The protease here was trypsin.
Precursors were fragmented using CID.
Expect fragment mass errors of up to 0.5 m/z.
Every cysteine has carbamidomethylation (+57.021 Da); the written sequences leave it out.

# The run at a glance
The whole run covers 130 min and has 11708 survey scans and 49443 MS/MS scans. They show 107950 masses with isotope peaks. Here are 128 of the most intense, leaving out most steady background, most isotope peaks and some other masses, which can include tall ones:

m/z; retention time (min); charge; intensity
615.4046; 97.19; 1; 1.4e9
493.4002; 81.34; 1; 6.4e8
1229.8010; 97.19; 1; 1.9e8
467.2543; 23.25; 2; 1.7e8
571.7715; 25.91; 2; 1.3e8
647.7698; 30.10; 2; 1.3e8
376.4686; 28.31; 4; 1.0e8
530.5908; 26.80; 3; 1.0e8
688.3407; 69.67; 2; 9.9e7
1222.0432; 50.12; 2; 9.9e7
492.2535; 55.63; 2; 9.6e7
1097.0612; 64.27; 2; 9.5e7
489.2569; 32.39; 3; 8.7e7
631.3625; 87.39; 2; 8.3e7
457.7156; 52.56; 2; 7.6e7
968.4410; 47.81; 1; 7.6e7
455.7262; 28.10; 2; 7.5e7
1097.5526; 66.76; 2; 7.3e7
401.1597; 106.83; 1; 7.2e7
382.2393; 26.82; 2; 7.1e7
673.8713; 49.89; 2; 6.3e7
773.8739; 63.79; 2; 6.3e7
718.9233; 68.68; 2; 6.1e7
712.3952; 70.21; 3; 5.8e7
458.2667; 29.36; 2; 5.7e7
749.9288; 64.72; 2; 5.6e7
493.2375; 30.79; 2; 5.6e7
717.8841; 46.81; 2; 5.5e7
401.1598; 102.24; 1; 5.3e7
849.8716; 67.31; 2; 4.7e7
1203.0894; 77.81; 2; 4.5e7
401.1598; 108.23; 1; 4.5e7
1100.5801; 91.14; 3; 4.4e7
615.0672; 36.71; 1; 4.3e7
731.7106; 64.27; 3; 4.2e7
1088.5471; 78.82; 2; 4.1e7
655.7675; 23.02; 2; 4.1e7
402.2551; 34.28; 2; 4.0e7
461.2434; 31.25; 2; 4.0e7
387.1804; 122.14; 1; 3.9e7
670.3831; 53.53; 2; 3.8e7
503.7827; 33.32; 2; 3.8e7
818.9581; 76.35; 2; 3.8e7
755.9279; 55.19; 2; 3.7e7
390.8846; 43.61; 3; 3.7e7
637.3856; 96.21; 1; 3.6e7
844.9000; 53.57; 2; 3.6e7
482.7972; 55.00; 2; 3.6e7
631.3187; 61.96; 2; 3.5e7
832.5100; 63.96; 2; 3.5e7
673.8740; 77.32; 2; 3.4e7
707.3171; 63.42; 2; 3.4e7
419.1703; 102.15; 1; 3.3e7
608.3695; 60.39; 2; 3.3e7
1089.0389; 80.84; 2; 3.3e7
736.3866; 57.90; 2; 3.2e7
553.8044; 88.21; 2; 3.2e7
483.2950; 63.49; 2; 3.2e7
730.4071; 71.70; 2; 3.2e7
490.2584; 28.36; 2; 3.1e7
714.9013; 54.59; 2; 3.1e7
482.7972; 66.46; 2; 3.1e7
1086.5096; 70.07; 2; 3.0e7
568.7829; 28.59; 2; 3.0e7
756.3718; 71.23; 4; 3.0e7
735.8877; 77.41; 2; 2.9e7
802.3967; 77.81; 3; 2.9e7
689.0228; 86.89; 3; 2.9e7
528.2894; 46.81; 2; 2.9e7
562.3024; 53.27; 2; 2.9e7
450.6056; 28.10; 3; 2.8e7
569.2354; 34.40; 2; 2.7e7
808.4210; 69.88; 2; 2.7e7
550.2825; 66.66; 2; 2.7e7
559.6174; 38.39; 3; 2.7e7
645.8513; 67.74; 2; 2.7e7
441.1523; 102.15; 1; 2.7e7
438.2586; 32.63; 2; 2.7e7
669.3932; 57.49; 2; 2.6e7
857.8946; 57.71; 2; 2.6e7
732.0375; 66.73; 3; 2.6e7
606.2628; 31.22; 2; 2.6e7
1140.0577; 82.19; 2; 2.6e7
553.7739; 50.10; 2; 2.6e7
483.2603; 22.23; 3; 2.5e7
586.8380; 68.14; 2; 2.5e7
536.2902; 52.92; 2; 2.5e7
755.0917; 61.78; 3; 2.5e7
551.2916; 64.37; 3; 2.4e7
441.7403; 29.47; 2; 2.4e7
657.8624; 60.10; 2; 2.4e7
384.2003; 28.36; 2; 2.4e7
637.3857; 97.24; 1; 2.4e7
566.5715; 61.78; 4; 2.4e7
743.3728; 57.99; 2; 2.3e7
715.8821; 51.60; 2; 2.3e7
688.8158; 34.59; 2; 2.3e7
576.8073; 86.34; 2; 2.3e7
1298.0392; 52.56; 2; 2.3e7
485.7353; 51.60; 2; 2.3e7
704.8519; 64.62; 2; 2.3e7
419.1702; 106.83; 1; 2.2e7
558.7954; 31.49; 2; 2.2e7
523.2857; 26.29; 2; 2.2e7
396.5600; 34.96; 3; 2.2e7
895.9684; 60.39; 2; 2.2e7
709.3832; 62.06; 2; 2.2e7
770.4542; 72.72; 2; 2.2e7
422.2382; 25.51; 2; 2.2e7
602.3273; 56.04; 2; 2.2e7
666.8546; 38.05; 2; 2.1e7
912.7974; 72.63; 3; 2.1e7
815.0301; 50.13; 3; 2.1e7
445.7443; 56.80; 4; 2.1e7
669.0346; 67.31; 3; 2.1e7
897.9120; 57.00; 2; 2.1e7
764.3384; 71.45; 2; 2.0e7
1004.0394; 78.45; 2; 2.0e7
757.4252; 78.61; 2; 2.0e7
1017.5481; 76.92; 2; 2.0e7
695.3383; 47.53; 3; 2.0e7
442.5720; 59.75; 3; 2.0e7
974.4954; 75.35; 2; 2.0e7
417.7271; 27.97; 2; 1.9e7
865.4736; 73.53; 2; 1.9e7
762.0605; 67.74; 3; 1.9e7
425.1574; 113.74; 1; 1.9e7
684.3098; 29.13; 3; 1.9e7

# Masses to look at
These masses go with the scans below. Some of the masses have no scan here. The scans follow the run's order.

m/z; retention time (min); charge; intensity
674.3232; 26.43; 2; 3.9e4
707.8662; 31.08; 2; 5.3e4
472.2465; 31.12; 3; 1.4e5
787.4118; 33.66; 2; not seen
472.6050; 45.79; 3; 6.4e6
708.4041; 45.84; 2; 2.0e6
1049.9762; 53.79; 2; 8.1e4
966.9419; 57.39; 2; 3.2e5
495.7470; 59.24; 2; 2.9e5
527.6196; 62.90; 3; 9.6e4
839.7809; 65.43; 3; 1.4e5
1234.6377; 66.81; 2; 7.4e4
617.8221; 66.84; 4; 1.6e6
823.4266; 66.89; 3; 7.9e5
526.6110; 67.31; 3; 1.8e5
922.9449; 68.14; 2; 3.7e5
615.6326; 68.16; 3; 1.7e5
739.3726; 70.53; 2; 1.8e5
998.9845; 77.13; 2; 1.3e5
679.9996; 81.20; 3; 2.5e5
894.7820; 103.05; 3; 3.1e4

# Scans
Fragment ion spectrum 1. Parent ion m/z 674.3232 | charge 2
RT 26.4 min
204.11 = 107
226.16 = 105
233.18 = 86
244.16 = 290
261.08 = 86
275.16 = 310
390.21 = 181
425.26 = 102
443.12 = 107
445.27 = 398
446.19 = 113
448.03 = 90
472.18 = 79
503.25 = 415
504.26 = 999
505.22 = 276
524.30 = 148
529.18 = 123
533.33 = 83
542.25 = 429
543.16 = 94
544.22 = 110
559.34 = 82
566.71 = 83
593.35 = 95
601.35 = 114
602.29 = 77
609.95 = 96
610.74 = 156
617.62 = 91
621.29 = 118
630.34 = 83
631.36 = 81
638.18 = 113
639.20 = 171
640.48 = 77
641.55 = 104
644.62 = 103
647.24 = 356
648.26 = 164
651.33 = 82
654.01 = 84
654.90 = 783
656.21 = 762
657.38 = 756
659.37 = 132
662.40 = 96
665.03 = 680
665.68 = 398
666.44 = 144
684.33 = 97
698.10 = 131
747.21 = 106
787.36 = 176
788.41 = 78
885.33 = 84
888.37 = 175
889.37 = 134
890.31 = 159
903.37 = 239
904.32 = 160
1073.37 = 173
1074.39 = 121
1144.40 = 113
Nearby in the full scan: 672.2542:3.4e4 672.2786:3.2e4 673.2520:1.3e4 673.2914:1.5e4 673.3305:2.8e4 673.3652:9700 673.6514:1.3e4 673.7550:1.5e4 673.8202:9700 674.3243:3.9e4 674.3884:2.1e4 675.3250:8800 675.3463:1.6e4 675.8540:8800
Shortlist:
- GASDETQDVGIAGK (0.99)
Interpreted peaks:
204.11  y(2)
275.16  y(3)
445.27  y(5)
446.19  y(5) isotope
544.22  y(6)
566.71  y(11)^2+
659.37  y(7)
665.03  precursor-18^2+
787.36  y(8)
788.41  y(8) isotope
885.33  b(9)-18
888.37  y(9)
903.37  b(9)
904.32  b(9) isotope
1073.37  b(11)
1074.39  b(11) isotope
1144.40  b(12)

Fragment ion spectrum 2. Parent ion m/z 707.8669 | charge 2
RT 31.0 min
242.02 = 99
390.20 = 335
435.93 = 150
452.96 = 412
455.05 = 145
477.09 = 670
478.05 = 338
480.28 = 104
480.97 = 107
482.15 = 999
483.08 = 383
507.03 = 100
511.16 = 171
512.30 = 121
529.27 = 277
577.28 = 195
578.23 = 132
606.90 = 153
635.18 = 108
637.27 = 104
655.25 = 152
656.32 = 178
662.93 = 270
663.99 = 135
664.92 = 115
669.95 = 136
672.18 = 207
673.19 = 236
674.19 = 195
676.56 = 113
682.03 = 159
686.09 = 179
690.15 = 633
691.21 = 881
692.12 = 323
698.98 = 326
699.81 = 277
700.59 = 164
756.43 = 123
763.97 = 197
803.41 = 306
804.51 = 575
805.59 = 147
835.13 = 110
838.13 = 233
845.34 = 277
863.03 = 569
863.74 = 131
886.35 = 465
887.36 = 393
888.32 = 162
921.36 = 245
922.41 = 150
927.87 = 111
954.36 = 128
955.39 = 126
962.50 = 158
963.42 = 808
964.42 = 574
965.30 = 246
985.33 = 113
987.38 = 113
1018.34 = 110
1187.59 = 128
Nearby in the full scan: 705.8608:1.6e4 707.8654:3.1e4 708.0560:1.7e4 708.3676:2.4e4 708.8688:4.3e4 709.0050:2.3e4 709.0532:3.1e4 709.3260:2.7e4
Shortlist:
- KVEATPPDGMELK (0.90)
Interpreted peaks:
242.02  y(2)-18
511.16  b(5)-18
529.27  b(5)
577.28  y(5)
698.98  precursor-18^2+
838.13  b(8)
886.35  y(8)
987.38  y(9)
1187.59  y(11)

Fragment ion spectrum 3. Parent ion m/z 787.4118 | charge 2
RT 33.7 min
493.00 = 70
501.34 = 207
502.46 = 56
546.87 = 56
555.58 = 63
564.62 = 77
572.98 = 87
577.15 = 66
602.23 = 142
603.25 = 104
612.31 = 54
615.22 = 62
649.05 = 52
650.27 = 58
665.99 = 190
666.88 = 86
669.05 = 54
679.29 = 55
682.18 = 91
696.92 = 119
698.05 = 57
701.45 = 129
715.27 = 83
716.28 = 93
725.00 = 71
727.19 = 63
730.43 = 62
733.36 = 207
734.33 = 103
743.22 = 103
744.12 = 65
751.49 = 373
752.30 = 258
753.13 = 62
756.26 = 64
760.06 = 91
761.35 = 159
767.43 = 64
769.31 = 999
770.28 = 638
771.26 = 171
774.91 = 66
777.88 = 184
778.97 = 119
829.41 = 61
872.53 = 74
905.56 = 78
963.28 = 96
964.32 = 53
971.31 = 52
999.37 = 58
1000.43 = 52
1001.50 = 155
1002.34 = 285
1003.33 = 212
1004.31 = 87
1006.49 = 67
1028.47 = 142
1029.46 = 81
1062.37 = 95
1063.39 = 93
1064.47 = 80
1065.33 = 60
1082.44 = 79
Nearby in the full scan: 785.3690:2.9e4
Shortlist:
- LENEEEKVGADIVK selected as M+1 (0.80)
Interpreted peaks:
602.23  y(6)
615.22  b(5)
665.99  y(12)^2+
701.45  y(7)
716.28  a(6)
727.19  b(6)-17
777.88  precursor-18^2+
829.41  y(8)
872.53  b(7)
971.31  b(8)
1028.47  b(9)
1029.46  b(9) isotope
1082.44  b(10)-17

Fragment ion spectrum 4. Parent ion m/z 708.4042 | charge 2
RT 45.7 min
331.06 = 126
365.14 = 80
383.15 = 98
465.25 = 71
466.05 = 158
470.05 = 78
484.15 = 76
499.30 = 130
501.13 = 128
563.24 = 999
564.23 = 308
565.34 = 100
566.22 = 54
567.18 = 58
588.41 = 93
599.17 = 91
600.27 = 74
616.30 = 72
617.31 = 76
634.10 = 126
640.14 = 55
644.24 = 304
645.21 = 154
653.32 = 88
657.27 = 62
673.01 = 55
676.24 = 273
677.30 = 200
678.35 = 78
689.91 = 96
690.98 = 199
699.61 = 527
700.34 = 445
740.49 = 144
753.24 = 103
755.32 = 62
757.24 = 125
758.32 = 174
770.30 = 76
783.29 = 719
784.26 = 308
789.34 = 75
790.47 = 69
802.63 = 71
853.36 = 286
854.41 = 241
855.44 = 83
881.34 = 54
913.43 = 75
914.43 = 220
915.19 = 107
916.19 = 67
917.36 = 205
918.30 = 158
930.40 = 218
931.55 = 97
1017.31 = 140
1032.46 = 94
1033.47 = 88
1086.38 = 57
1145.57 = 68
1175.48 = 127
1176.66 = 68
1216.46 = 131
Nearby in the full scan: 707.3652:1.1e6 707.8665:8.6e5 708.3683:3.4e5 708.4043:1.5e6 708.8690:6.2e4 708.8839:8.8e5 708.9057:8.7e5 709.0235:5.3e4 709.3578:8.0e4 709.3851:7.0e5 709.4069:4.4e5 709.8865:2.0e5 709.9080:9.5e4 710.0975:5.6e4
Shortlist:
- KAALDQLLPYQR (0.99)
Interpreted peaks:
466.05  y(3)
499.30  b(5)
563.24  y(4)
564.23  y(4) isotope
644.24  y(11)^2+
676.24  y(5)
699.61  precursor-18^2+
700.34  precursor-17^2+
740.49  b(7)
789.34  y(6)
853.36  b(8)
917.36  y(7)
1032.46  y(8)
1145.57  y(9)
1216.46  y(10)

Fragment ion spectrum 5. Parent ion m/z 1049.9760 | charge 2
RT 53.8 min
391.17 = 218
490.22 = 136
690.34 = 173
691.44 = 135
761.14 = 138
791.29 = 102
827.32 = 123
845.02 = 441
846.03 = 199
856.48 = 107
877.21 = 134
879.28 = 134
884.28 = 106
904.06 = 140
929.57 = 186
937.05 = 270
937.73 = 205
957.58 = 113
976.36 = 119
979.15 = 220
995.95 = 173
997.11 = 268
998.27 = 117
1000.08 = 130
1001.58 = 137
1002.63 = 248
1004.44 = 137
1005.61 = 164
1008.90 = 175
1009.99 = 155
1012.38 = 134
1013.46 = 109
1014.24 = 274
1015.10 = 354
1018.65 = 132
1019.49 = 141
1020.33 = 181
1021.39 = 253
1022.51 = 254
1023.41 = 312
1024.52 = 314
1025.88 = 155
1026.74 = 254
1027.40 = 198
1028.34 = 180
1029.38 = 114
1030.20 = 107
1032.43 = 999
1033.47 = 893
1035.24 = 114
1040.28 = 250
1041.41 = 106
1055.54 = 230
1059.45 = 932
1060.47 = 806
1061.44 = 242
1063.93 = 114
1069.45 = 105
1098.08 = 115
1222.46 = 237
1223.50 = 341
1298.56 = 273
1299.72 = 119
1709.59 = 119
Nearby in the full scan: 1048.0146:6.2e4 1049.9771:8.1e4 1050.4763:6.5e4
Shortlist:
- IICMDDEYPSNASLVESR (0.99)
Interpreted peaks:
391.17  y(3)
490.22  y(4)
690.34  y(6)
761.14  y(7)
791.29  y(14)^2+
877.21  b(7)
937.05  y(16)^2+
1012.38  a(8)
1022.51  b(8)-18
1040.28  b(8)
1041.41  b(8) isotope
1059.45  y(10)
1222.46  y(11)

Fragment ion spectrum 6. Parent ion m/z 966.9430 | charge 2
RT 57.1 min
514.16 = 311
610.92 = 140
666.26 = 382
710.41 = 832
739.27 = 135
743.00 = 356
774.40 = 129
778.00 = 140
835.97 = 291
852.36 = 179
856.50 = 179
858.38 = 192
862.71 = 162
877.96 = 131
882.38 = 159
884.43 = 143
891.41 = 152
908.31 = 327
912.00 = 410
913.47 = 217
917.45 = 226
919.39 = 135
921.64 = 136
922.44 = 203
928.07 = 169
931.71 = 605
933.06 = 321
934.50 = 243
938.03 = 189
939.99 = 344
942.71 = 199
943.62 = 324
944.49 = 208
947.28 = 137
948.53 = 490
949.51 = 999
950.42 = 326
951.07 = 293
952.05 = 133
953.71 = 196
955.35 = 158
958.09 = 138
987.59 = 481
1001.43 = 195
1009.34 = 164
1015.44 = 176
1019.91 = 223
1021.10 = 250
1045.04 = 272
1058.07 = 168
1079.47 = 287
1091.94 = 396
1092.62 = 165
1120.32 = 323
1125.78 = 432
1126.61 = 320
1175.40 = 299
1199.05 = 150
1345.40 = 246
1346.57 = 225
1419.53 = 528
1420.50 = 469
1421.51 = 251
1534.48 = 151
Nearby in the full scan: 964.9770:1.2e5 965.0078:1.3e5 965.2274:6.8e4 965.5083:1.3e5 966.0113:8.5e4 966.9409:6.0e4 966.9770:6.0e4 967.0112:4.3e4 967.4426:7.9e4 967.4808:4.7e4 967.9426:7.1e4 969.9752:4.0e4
Shortlist: unknown

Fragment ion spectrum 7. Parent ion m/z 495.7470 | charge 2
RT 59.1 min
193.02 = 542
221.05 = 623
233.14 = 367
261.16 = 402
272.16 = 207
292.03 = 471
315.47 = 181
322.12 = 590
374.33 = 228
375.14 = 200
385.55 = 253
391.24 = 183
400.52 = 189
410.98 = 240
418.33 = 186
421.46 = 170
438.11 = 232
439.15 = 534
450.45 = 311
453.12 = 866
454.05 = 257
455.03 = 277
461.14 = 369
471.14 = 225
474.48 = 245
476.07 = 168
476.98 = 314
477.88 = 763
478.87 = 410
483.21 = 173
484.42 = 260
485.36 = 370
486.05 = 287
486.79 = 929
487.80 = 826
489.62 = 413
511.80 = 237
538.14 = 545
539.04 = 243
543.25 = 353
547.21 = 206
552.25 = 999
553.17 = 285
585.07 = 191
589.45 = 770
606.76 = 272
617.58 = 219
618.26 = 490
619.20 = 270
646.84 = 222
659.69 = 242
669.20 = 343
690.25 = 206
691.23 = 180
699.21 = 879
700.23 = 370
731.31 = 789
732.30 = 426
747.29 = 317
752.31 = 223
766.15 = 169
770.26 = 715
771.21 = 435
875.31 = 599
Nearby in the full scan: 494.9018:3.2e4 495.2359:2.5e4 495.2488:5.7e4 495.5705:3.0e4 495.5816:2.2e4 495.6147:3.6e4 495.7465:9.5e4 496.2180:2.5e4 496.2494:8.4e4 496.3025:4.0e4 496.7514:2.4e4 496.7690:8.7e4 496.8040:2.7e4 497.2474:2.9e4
Shortlist:
- GYAFVMFR (0.99)
Interpreted peaks:
193.02  a(2)
221.05  b(2)
292.03  b(3)
322.12  y(2)
439.15  b(4)
453.12  y(3)
454.05  y(3) isotope
486.79  precursor-18^2+
538.14  b(5)
539.04  b(5) isotope
552.25  y(4)
553.17  y(4) isotope
669.20  b(6)
699.21  y(5)
700.23  y(5) isotope
770.26  y(6)
771.21  y(6) isotope

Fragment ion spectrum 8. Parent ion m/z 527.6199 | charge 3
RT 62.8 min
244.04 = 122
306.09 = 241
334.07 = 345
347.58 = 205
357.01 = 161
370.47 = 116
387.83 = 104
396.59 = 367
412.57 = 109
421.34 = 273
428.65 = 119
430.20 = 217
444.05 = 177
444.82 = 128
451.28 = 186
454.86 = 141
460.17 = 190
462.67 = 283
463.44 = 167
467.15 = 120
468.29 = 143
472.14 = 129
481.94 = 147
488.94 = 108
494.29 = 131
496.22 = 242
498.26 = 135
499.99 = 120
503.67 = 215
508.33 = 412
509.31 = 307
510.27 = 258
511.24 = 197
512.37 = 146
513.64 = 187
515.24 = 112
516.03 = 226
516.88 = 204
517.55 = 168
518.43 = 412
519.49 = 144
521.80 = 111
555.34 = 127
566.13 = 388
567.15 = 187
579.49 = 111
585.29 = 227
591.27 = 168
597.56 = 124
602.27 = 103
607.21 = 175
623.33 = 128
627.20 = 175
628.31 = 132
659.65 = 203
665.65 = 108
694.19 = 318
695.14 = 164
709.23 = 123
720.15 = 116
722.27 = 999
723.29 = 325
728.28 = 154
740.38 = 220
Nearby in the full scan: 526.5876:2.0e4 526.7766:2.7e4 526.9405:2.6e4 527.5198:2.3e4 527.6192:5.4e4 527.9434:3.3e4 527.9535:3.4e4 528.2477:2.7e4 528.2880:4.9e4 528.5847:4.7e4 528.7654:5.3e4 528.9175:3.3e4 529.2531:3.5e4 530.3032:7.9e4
Shortlist:
- IDRLEIFQDYIR (0.95)
Interpreted peaks:
421.34  y(6)^2+
451.28  y(3)
498.26  b(4)
508.33  b(8)^2+
566.13  y(4)
567.15  y(4) isotope
627.20  b(5)
694.19  y(5)
695.14  y(5) isotope
740.38  b(6)

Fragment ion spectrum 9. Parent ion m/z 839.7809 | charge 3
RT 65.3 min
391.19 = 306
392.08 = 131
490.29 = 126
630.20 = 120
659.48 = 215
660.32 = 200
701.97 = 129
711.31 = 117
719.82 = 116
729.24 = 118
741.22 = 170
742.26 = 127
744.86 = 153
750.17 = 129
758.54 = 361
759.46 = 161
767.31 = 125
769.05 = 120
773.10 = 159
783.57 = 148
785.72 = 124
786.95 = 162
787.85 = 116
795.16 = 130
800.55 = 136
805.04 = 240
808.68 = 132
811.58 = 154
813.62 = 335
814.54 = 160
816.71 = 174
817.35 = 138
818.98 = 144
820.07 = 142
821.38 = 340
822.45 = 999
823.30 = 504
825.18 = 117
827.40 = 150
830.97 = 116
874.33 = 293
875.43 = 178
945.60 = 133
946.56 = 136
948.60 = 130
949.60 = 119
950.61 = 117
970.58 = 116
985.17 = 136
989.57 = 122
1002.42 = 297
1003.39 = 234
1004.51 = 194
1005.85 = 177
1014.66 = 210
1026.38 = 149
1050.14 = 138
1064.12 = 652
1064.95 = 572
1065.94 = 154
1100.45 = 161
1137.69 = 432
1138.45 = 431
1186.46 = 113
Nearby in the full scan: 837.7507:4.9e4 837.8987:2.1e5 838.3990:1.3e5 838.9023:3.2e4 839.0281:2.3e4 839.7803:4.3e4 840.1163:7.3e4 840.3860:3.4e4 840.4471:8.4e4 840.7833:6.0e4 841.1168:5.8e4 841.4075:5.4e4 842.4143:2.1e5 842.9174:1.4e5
Shortlist:
- VKVYPEGSNEAVEIGAGDLVVFPK (0.90)
Interpreted peaks:
391.19  y(3)
490.29  y(4) or b(4)
701.97  b(13)^2+
758.54  b(14)^2+
786.95  b(15)^2+
817.35  y(7)
822.45  b(16)^2+
874.33  y(8)
875.43  y(8) isotope
945.60  y(9)
1002.42  y(10)
1003.39  y(10) isotope
1014.66  y(20)^2+ or b(20)^2+
1064.12  b(21)^2+
1137.69  b(22)^2+

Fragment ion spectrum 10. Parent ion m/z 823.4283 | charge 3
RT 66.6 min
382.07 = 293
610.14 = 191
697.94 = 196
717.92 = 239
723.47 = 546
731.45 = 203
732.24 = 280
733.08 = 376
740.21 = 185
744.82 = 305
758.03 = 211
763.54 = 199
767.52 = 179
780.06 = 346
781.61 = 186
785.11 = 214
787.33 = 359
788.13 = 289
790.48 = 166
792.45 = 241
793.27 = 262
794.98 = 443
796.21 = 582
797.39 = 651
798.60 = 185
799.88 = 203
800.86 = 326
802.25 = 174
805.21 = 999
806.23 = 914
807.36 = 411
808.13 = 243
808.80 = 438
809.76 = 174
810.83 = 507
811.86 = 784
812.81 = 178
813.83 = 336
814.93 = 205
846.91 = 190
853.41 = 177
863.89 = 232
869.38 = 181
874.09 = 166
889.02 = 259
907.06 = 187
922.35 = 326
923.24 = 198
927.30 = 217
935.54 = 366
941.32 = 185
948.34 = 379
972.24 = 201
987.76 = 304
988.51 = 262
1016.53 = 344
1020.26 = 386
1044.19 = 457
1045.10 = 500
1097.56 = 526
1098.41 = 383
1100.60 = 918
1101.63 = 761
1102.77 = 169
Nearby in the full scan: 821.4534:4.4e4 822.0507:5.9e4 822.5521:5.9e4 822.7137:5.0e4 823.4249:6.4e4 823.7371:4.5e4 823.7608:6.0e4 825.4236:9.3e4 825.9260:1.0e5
Shortlist:
- MHLIDISNKPQWFLEVSPEGK (0.98)
Interpreted peaks:
382.07  b(3)
610.14  b(5)
723.47  b(6)
732.24  b(12)^2+
780.06  y(20)^3+
792.45  b(7)-18
927.30  b(15)^2+
987.76  y(17)^2+
1020.26  b(17)^2+
1044.19  y(18)^2+
1100.60  y(19)^2+

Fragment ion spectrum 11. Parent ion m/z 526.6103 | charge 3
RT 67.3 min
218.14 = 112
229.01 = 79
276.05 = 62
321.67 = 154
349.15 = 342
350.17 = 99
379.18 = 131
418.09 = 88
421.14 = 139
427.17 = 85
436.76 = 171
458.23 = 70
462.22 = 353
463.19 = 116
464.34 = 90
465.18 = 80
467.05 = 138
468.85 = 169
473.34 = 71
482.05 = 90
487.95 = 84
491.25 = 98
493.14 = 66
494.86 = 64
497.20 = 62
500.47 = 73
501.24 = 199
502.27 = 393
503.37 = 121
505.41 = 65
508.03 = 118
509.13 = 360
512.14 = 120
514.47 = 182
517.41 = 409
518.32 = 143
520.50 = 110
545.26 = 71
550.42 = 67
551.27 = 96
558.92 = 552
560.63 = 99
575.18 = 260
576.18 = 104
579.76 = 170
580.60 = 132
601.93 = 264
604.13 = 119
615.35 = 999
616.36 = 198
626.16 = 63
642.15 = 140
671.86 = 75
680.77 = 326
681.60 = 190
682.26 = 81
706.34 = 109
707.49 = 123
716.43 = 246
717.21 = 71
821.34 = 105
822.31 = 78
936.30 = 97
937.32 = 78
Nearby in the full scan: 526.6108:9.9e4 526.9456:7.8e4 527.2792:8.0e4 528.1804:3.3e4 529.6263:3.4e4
Shortlist:
- RGPFALDDMILMAK (0.99)
Interpreted peaks:
218.14  y(2)
321.67  b(6)^2+
349.15  y(3)
350.17  y(3) isotope
379.18  b(7)^2+
436.76  b(8)^2+
458.23  b(4)
462.22  y(4)
463.19  y(4) isotope
468.85  y(8)^2+
493.14  b(9)-18^2+
501.24  a(5)
502.27  b(9)^2+
512.14  b(5)-17
558.92  b(10)^2+
560.63  y(10)^2+
575.18  y(5)
576.18  y(5) isotope
615.35  b(11)^2+
642.15  b(6)
671.86  b(12)-18^2+
680.77  b(12)^2+
706.34  y(6)
707.49  b(13)-18^2+
716.43  b(13)^2+
821.34  y(7)
936.30  y(8)

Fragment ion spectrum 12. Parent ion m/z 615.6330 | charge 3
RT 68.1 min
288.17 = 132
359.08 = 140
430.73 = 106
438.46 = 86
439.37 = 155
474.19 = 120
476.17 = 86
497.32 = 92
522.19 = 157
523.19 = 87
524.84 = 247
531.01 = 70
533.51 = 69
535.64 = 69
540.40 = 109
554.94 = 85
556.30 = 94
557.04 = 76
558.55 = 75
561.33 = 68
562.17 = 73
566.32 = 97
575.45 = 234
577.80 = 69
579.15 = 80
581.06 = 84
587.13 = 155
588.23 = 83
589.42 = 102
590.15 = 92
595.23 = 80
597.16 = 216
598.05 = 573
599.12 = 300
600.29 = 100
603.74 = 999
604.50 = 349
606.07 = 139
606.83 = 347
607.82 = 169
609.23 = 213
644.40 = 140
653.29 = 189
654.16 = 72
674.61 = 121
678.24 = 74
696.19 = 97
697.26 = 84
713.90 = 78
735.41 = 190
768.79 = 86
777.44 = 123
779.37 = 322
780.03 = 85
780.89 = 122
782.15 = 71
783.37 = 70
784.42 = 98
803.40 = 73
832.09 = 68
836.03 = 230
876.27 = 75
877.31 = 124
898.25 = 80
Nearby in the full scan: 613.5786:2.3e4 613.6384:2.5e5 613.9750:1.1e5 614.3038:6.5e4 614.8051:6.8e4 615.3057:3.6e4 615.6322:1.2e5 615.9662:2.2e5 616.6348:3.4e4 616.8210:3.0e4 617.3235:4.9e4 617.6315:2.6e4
Shortlist:
- QYVWEAVADSSSYAIR (0.90)
Interpreted peaks:
288.17  y(2)
359.08  y(3)
474.19  b(8)^2+
522.19  y(4)
561.33  y(11)-18^2+
575.45  b(10)^2+
609.23  y(5)
696.19  y(6)
777.44  y(14)^2+ or b(6)
779.37  b(14)^2+
836.03  b(15)^2+
876.27  b(7)
898.25  y(8)

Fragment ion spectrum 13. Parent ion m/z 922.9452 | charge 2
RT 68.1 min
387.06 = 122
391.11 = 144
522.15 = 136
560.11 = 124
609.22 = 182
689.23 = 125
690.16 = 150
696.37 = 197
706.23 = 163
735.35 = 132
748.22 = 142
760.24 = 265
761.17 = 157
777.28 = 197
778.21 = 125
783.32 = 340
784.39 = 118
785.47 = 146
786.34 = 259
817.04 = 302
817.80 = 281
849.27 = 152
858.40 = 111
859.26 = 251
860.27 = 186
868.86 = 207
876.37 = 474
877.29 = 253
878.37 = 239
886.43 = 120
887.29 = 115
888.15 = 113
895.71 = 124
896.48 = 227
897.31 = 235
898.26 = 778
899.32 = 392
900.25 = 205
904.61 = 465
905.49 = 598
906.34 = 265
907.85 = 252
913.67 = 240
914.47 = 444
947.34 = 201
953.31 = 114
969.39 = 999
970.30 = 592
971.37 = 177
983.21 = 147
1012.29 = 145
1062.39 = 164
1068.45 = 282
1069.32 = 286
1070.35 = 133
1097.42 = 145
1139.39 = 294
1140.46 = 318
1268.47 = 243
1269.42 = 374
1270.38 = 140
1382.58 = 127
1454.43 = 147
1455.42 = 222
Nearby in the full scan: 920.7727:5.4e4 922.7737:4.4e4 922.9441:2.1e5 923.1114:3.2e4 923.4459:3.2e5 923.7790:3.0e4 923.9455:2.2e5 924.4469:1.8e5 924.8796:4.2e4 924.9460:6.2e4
Same neutral mass as scan 12, in a different charge state and at about the same time. Shared peaks include that scan's b(7), y(4), y(5), y(6) and y(8).
Shortlist:
- QYVWEAVADSSSYAIR (0.99)
Interpreted peaks:
391.11  b(3)
522.15  y(4)
560.11  b(4)-17
609.22  y(5)
689.23  b(5)-17
696.37  y(6)
706.23  b(5)
760.24  b(6)-17
761.17  b(6)-17 isotope
777.28  b(6)
778.21  b(6) isotope
783.32  y(7)
784.39  y(7) isotope
858.40  b(7)-18
859.26  b(7)-17
876.37  b(7)
877.29  b(7) isotope
898.26  y(8)
899.32  y(8) isotope
947.34  b(8)
969.39  y(9)
970.30  y(9) isotope
1062.39  b(9)
1068.45  y(10)
1139.39  y(11)
1268.47  y(12)

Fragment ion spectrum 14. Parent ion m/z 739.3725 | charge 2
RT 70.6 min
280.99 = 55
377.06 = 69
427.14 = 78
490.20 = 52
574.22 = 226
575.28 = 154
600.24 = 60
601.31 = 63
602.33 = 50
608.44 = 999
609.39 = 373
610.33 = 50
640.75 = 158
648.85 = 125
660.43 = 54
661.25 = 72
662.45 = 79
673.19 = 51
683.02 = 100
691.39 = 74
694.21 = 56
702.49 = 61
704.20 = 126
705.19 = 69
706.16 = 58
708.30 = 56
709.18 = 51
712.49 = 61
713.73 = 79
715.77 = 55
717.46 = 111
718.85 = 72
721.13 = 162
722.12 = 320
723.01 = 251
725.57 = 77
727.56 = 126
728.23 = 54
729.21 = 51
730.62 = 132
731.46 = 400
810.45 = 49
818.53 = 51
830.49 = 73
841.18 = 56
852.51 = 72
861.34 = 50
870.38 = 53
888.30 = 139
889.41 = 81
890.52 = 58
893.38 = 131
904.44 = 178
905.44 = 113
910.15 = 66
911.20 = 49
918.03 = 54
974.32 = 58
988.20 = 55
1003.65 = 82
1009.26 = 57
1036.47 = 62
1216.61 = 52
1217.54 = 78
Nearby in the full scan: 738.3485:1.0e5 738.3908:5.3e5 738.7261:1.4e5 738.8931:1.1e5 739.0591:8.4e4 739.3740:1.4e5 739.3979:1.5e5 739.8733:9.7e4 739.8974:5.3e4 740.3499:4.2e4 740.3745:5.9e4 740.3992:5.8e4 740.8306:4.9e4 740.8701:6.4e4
Shortlist:
- FDPDVSLDVIAMR (0.99)
Interpreted peaks:
377.06  y(3)
490.20  y(4)
574.22  b(5)
608.44  y(11)^2+
661.25  b(6)
704.20  y(6)
705.19  y(6) isotope
730.62  precursor-18^2+
861.34  a(8)
889.41  b(8)
890.52  b(8) isotope
904.44  y(8)
905.44  y(8) isotope
1003.65  y(9)

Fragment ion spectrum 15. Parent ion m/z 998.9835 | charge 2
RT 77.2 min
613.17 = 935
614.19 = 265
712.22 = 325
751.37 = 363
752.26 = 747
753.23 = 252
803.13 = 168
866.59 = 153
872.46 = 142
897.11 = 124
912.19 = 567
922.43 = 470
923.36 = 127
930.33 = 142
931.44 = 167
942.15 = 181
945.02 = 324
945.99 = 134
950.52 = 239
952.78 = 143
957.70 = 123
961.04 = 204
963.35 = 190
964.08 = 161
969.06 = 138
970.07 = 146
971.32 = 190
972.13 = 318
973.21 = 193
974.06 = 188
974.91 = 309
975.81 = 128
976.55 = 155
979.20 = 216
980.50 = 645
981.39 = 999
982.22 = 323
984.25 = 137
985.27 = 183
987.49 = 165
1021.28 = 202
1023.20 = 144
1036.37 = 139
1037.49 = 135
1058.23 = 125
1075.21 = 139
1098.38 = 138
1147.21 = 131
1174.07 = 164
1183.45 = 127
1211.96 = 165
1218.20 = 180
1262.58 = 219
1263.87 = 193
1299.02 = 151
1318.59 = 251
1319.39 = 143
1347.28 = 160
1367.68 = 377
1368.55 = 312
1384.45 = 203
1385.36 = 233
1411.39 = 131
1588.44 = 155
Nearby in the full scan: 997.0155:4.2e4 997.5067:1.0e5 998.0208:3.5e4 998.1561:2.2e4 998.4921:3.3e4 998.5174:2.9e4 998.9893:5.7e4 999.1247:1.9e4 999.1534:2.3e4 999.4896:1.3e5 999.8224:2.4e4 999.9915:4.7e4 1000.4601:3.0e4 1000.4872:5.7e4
Shortlist:
- ELDVESSSNNPIVGFFSR (0.90)
Interpreted peaks:
613.17  y(5)
614.19  y(5) isotope
712.22  y(6)
922.43  y(8)
923.36  y(8) isotope
1036.37  y(9)
1058.23  b(10)-17
1075.21  b(10)
1384.45  b(13)

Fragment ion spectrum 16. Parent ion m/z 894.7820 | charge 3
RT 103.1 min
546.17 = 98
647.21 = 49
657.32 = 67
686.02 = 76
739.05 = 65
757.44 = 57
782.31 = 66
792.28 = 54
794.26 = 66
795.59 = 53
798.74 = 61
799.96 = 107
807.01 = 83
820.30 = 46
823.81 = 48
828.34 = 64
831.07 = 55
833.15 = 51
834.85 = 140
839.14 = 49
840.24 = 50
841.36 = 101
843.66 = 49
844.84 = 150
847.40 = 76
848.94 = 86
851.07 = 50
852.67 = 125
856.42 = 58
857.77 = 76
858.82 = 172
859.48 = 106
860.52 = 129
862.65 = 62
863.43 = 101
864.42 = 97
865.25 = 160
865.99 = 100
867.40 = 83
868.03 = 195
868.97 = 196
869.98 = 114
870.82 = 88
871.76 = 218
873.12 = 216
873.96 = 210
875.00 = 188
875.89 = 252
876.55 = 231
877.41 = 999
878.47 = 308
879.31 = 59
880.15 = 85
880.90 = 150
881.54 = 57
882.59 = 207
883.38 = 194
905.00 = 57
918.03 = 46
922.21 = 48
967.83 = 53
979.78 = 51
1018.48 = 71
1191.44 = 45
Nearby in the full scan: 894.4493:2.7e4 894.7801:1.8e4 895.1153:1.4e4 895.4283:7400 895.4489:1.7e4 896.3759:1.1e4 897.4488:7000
Shortlist:
- VEDLYNLMNVVLQEVQFTDQQR selected as M+1 (0.75)
Interpreted peaks:
546.17  y(4)
647.21  y(5)
794.26  y(6)
795.59  y(13)^2+
831.07  b(14)^2+
847.40  b(7)
852.67  y(14)^2+
880.90  b(15)^2+
918.03  y(15)^2+
1191.44  b(10)

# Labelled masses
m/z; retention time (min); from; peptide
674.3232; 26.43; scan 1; GASDETQDVGIAGK
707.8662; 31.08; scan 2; KVEATPPDGMELK
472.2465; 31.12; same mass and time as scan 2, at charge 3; KVEATPPDGMELK
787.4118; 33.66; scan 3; LENEEEKVGADIVK selected as M+1 (uncertain)
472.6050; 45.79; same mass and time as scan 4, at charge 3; KAALDQLLPYQR
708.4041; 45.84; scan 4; KAALDQLLPYQR
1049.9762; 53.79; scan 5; IICMDDEYPSNASLVESR
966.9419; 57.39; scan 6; unknown
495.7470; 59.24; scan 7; GYAFVMFR
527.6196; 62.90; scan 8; IDRLEIFQDYIR
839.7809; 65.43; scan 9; VKVYPEGSNEAVEIGAGDLVVFPK
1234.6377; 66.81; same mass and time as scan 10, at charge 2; MHLIDISNKPQWFLEVSPEGK
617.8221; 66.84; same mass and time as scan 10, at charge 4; MHLIDISNKPQWFLEVSPEGK
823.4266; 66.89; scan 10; MHLIDISNKPQWFLEVSPEGK
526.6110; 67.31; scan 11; RGPFALDDMILMAK
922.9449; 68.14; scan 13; QYVWEAVADSSSYAIR
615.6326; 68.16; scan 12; QYVWEAVADSSSYAIR
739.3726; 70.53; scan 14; FDPDVSLDVIAMR
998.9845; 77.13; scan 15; ELDVESSSNNPIVGFFSR
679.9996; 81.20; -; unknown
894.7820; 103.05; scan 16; VEDLYNLMNVVLQEVQFTDQQR selected as M+1 (uncertain)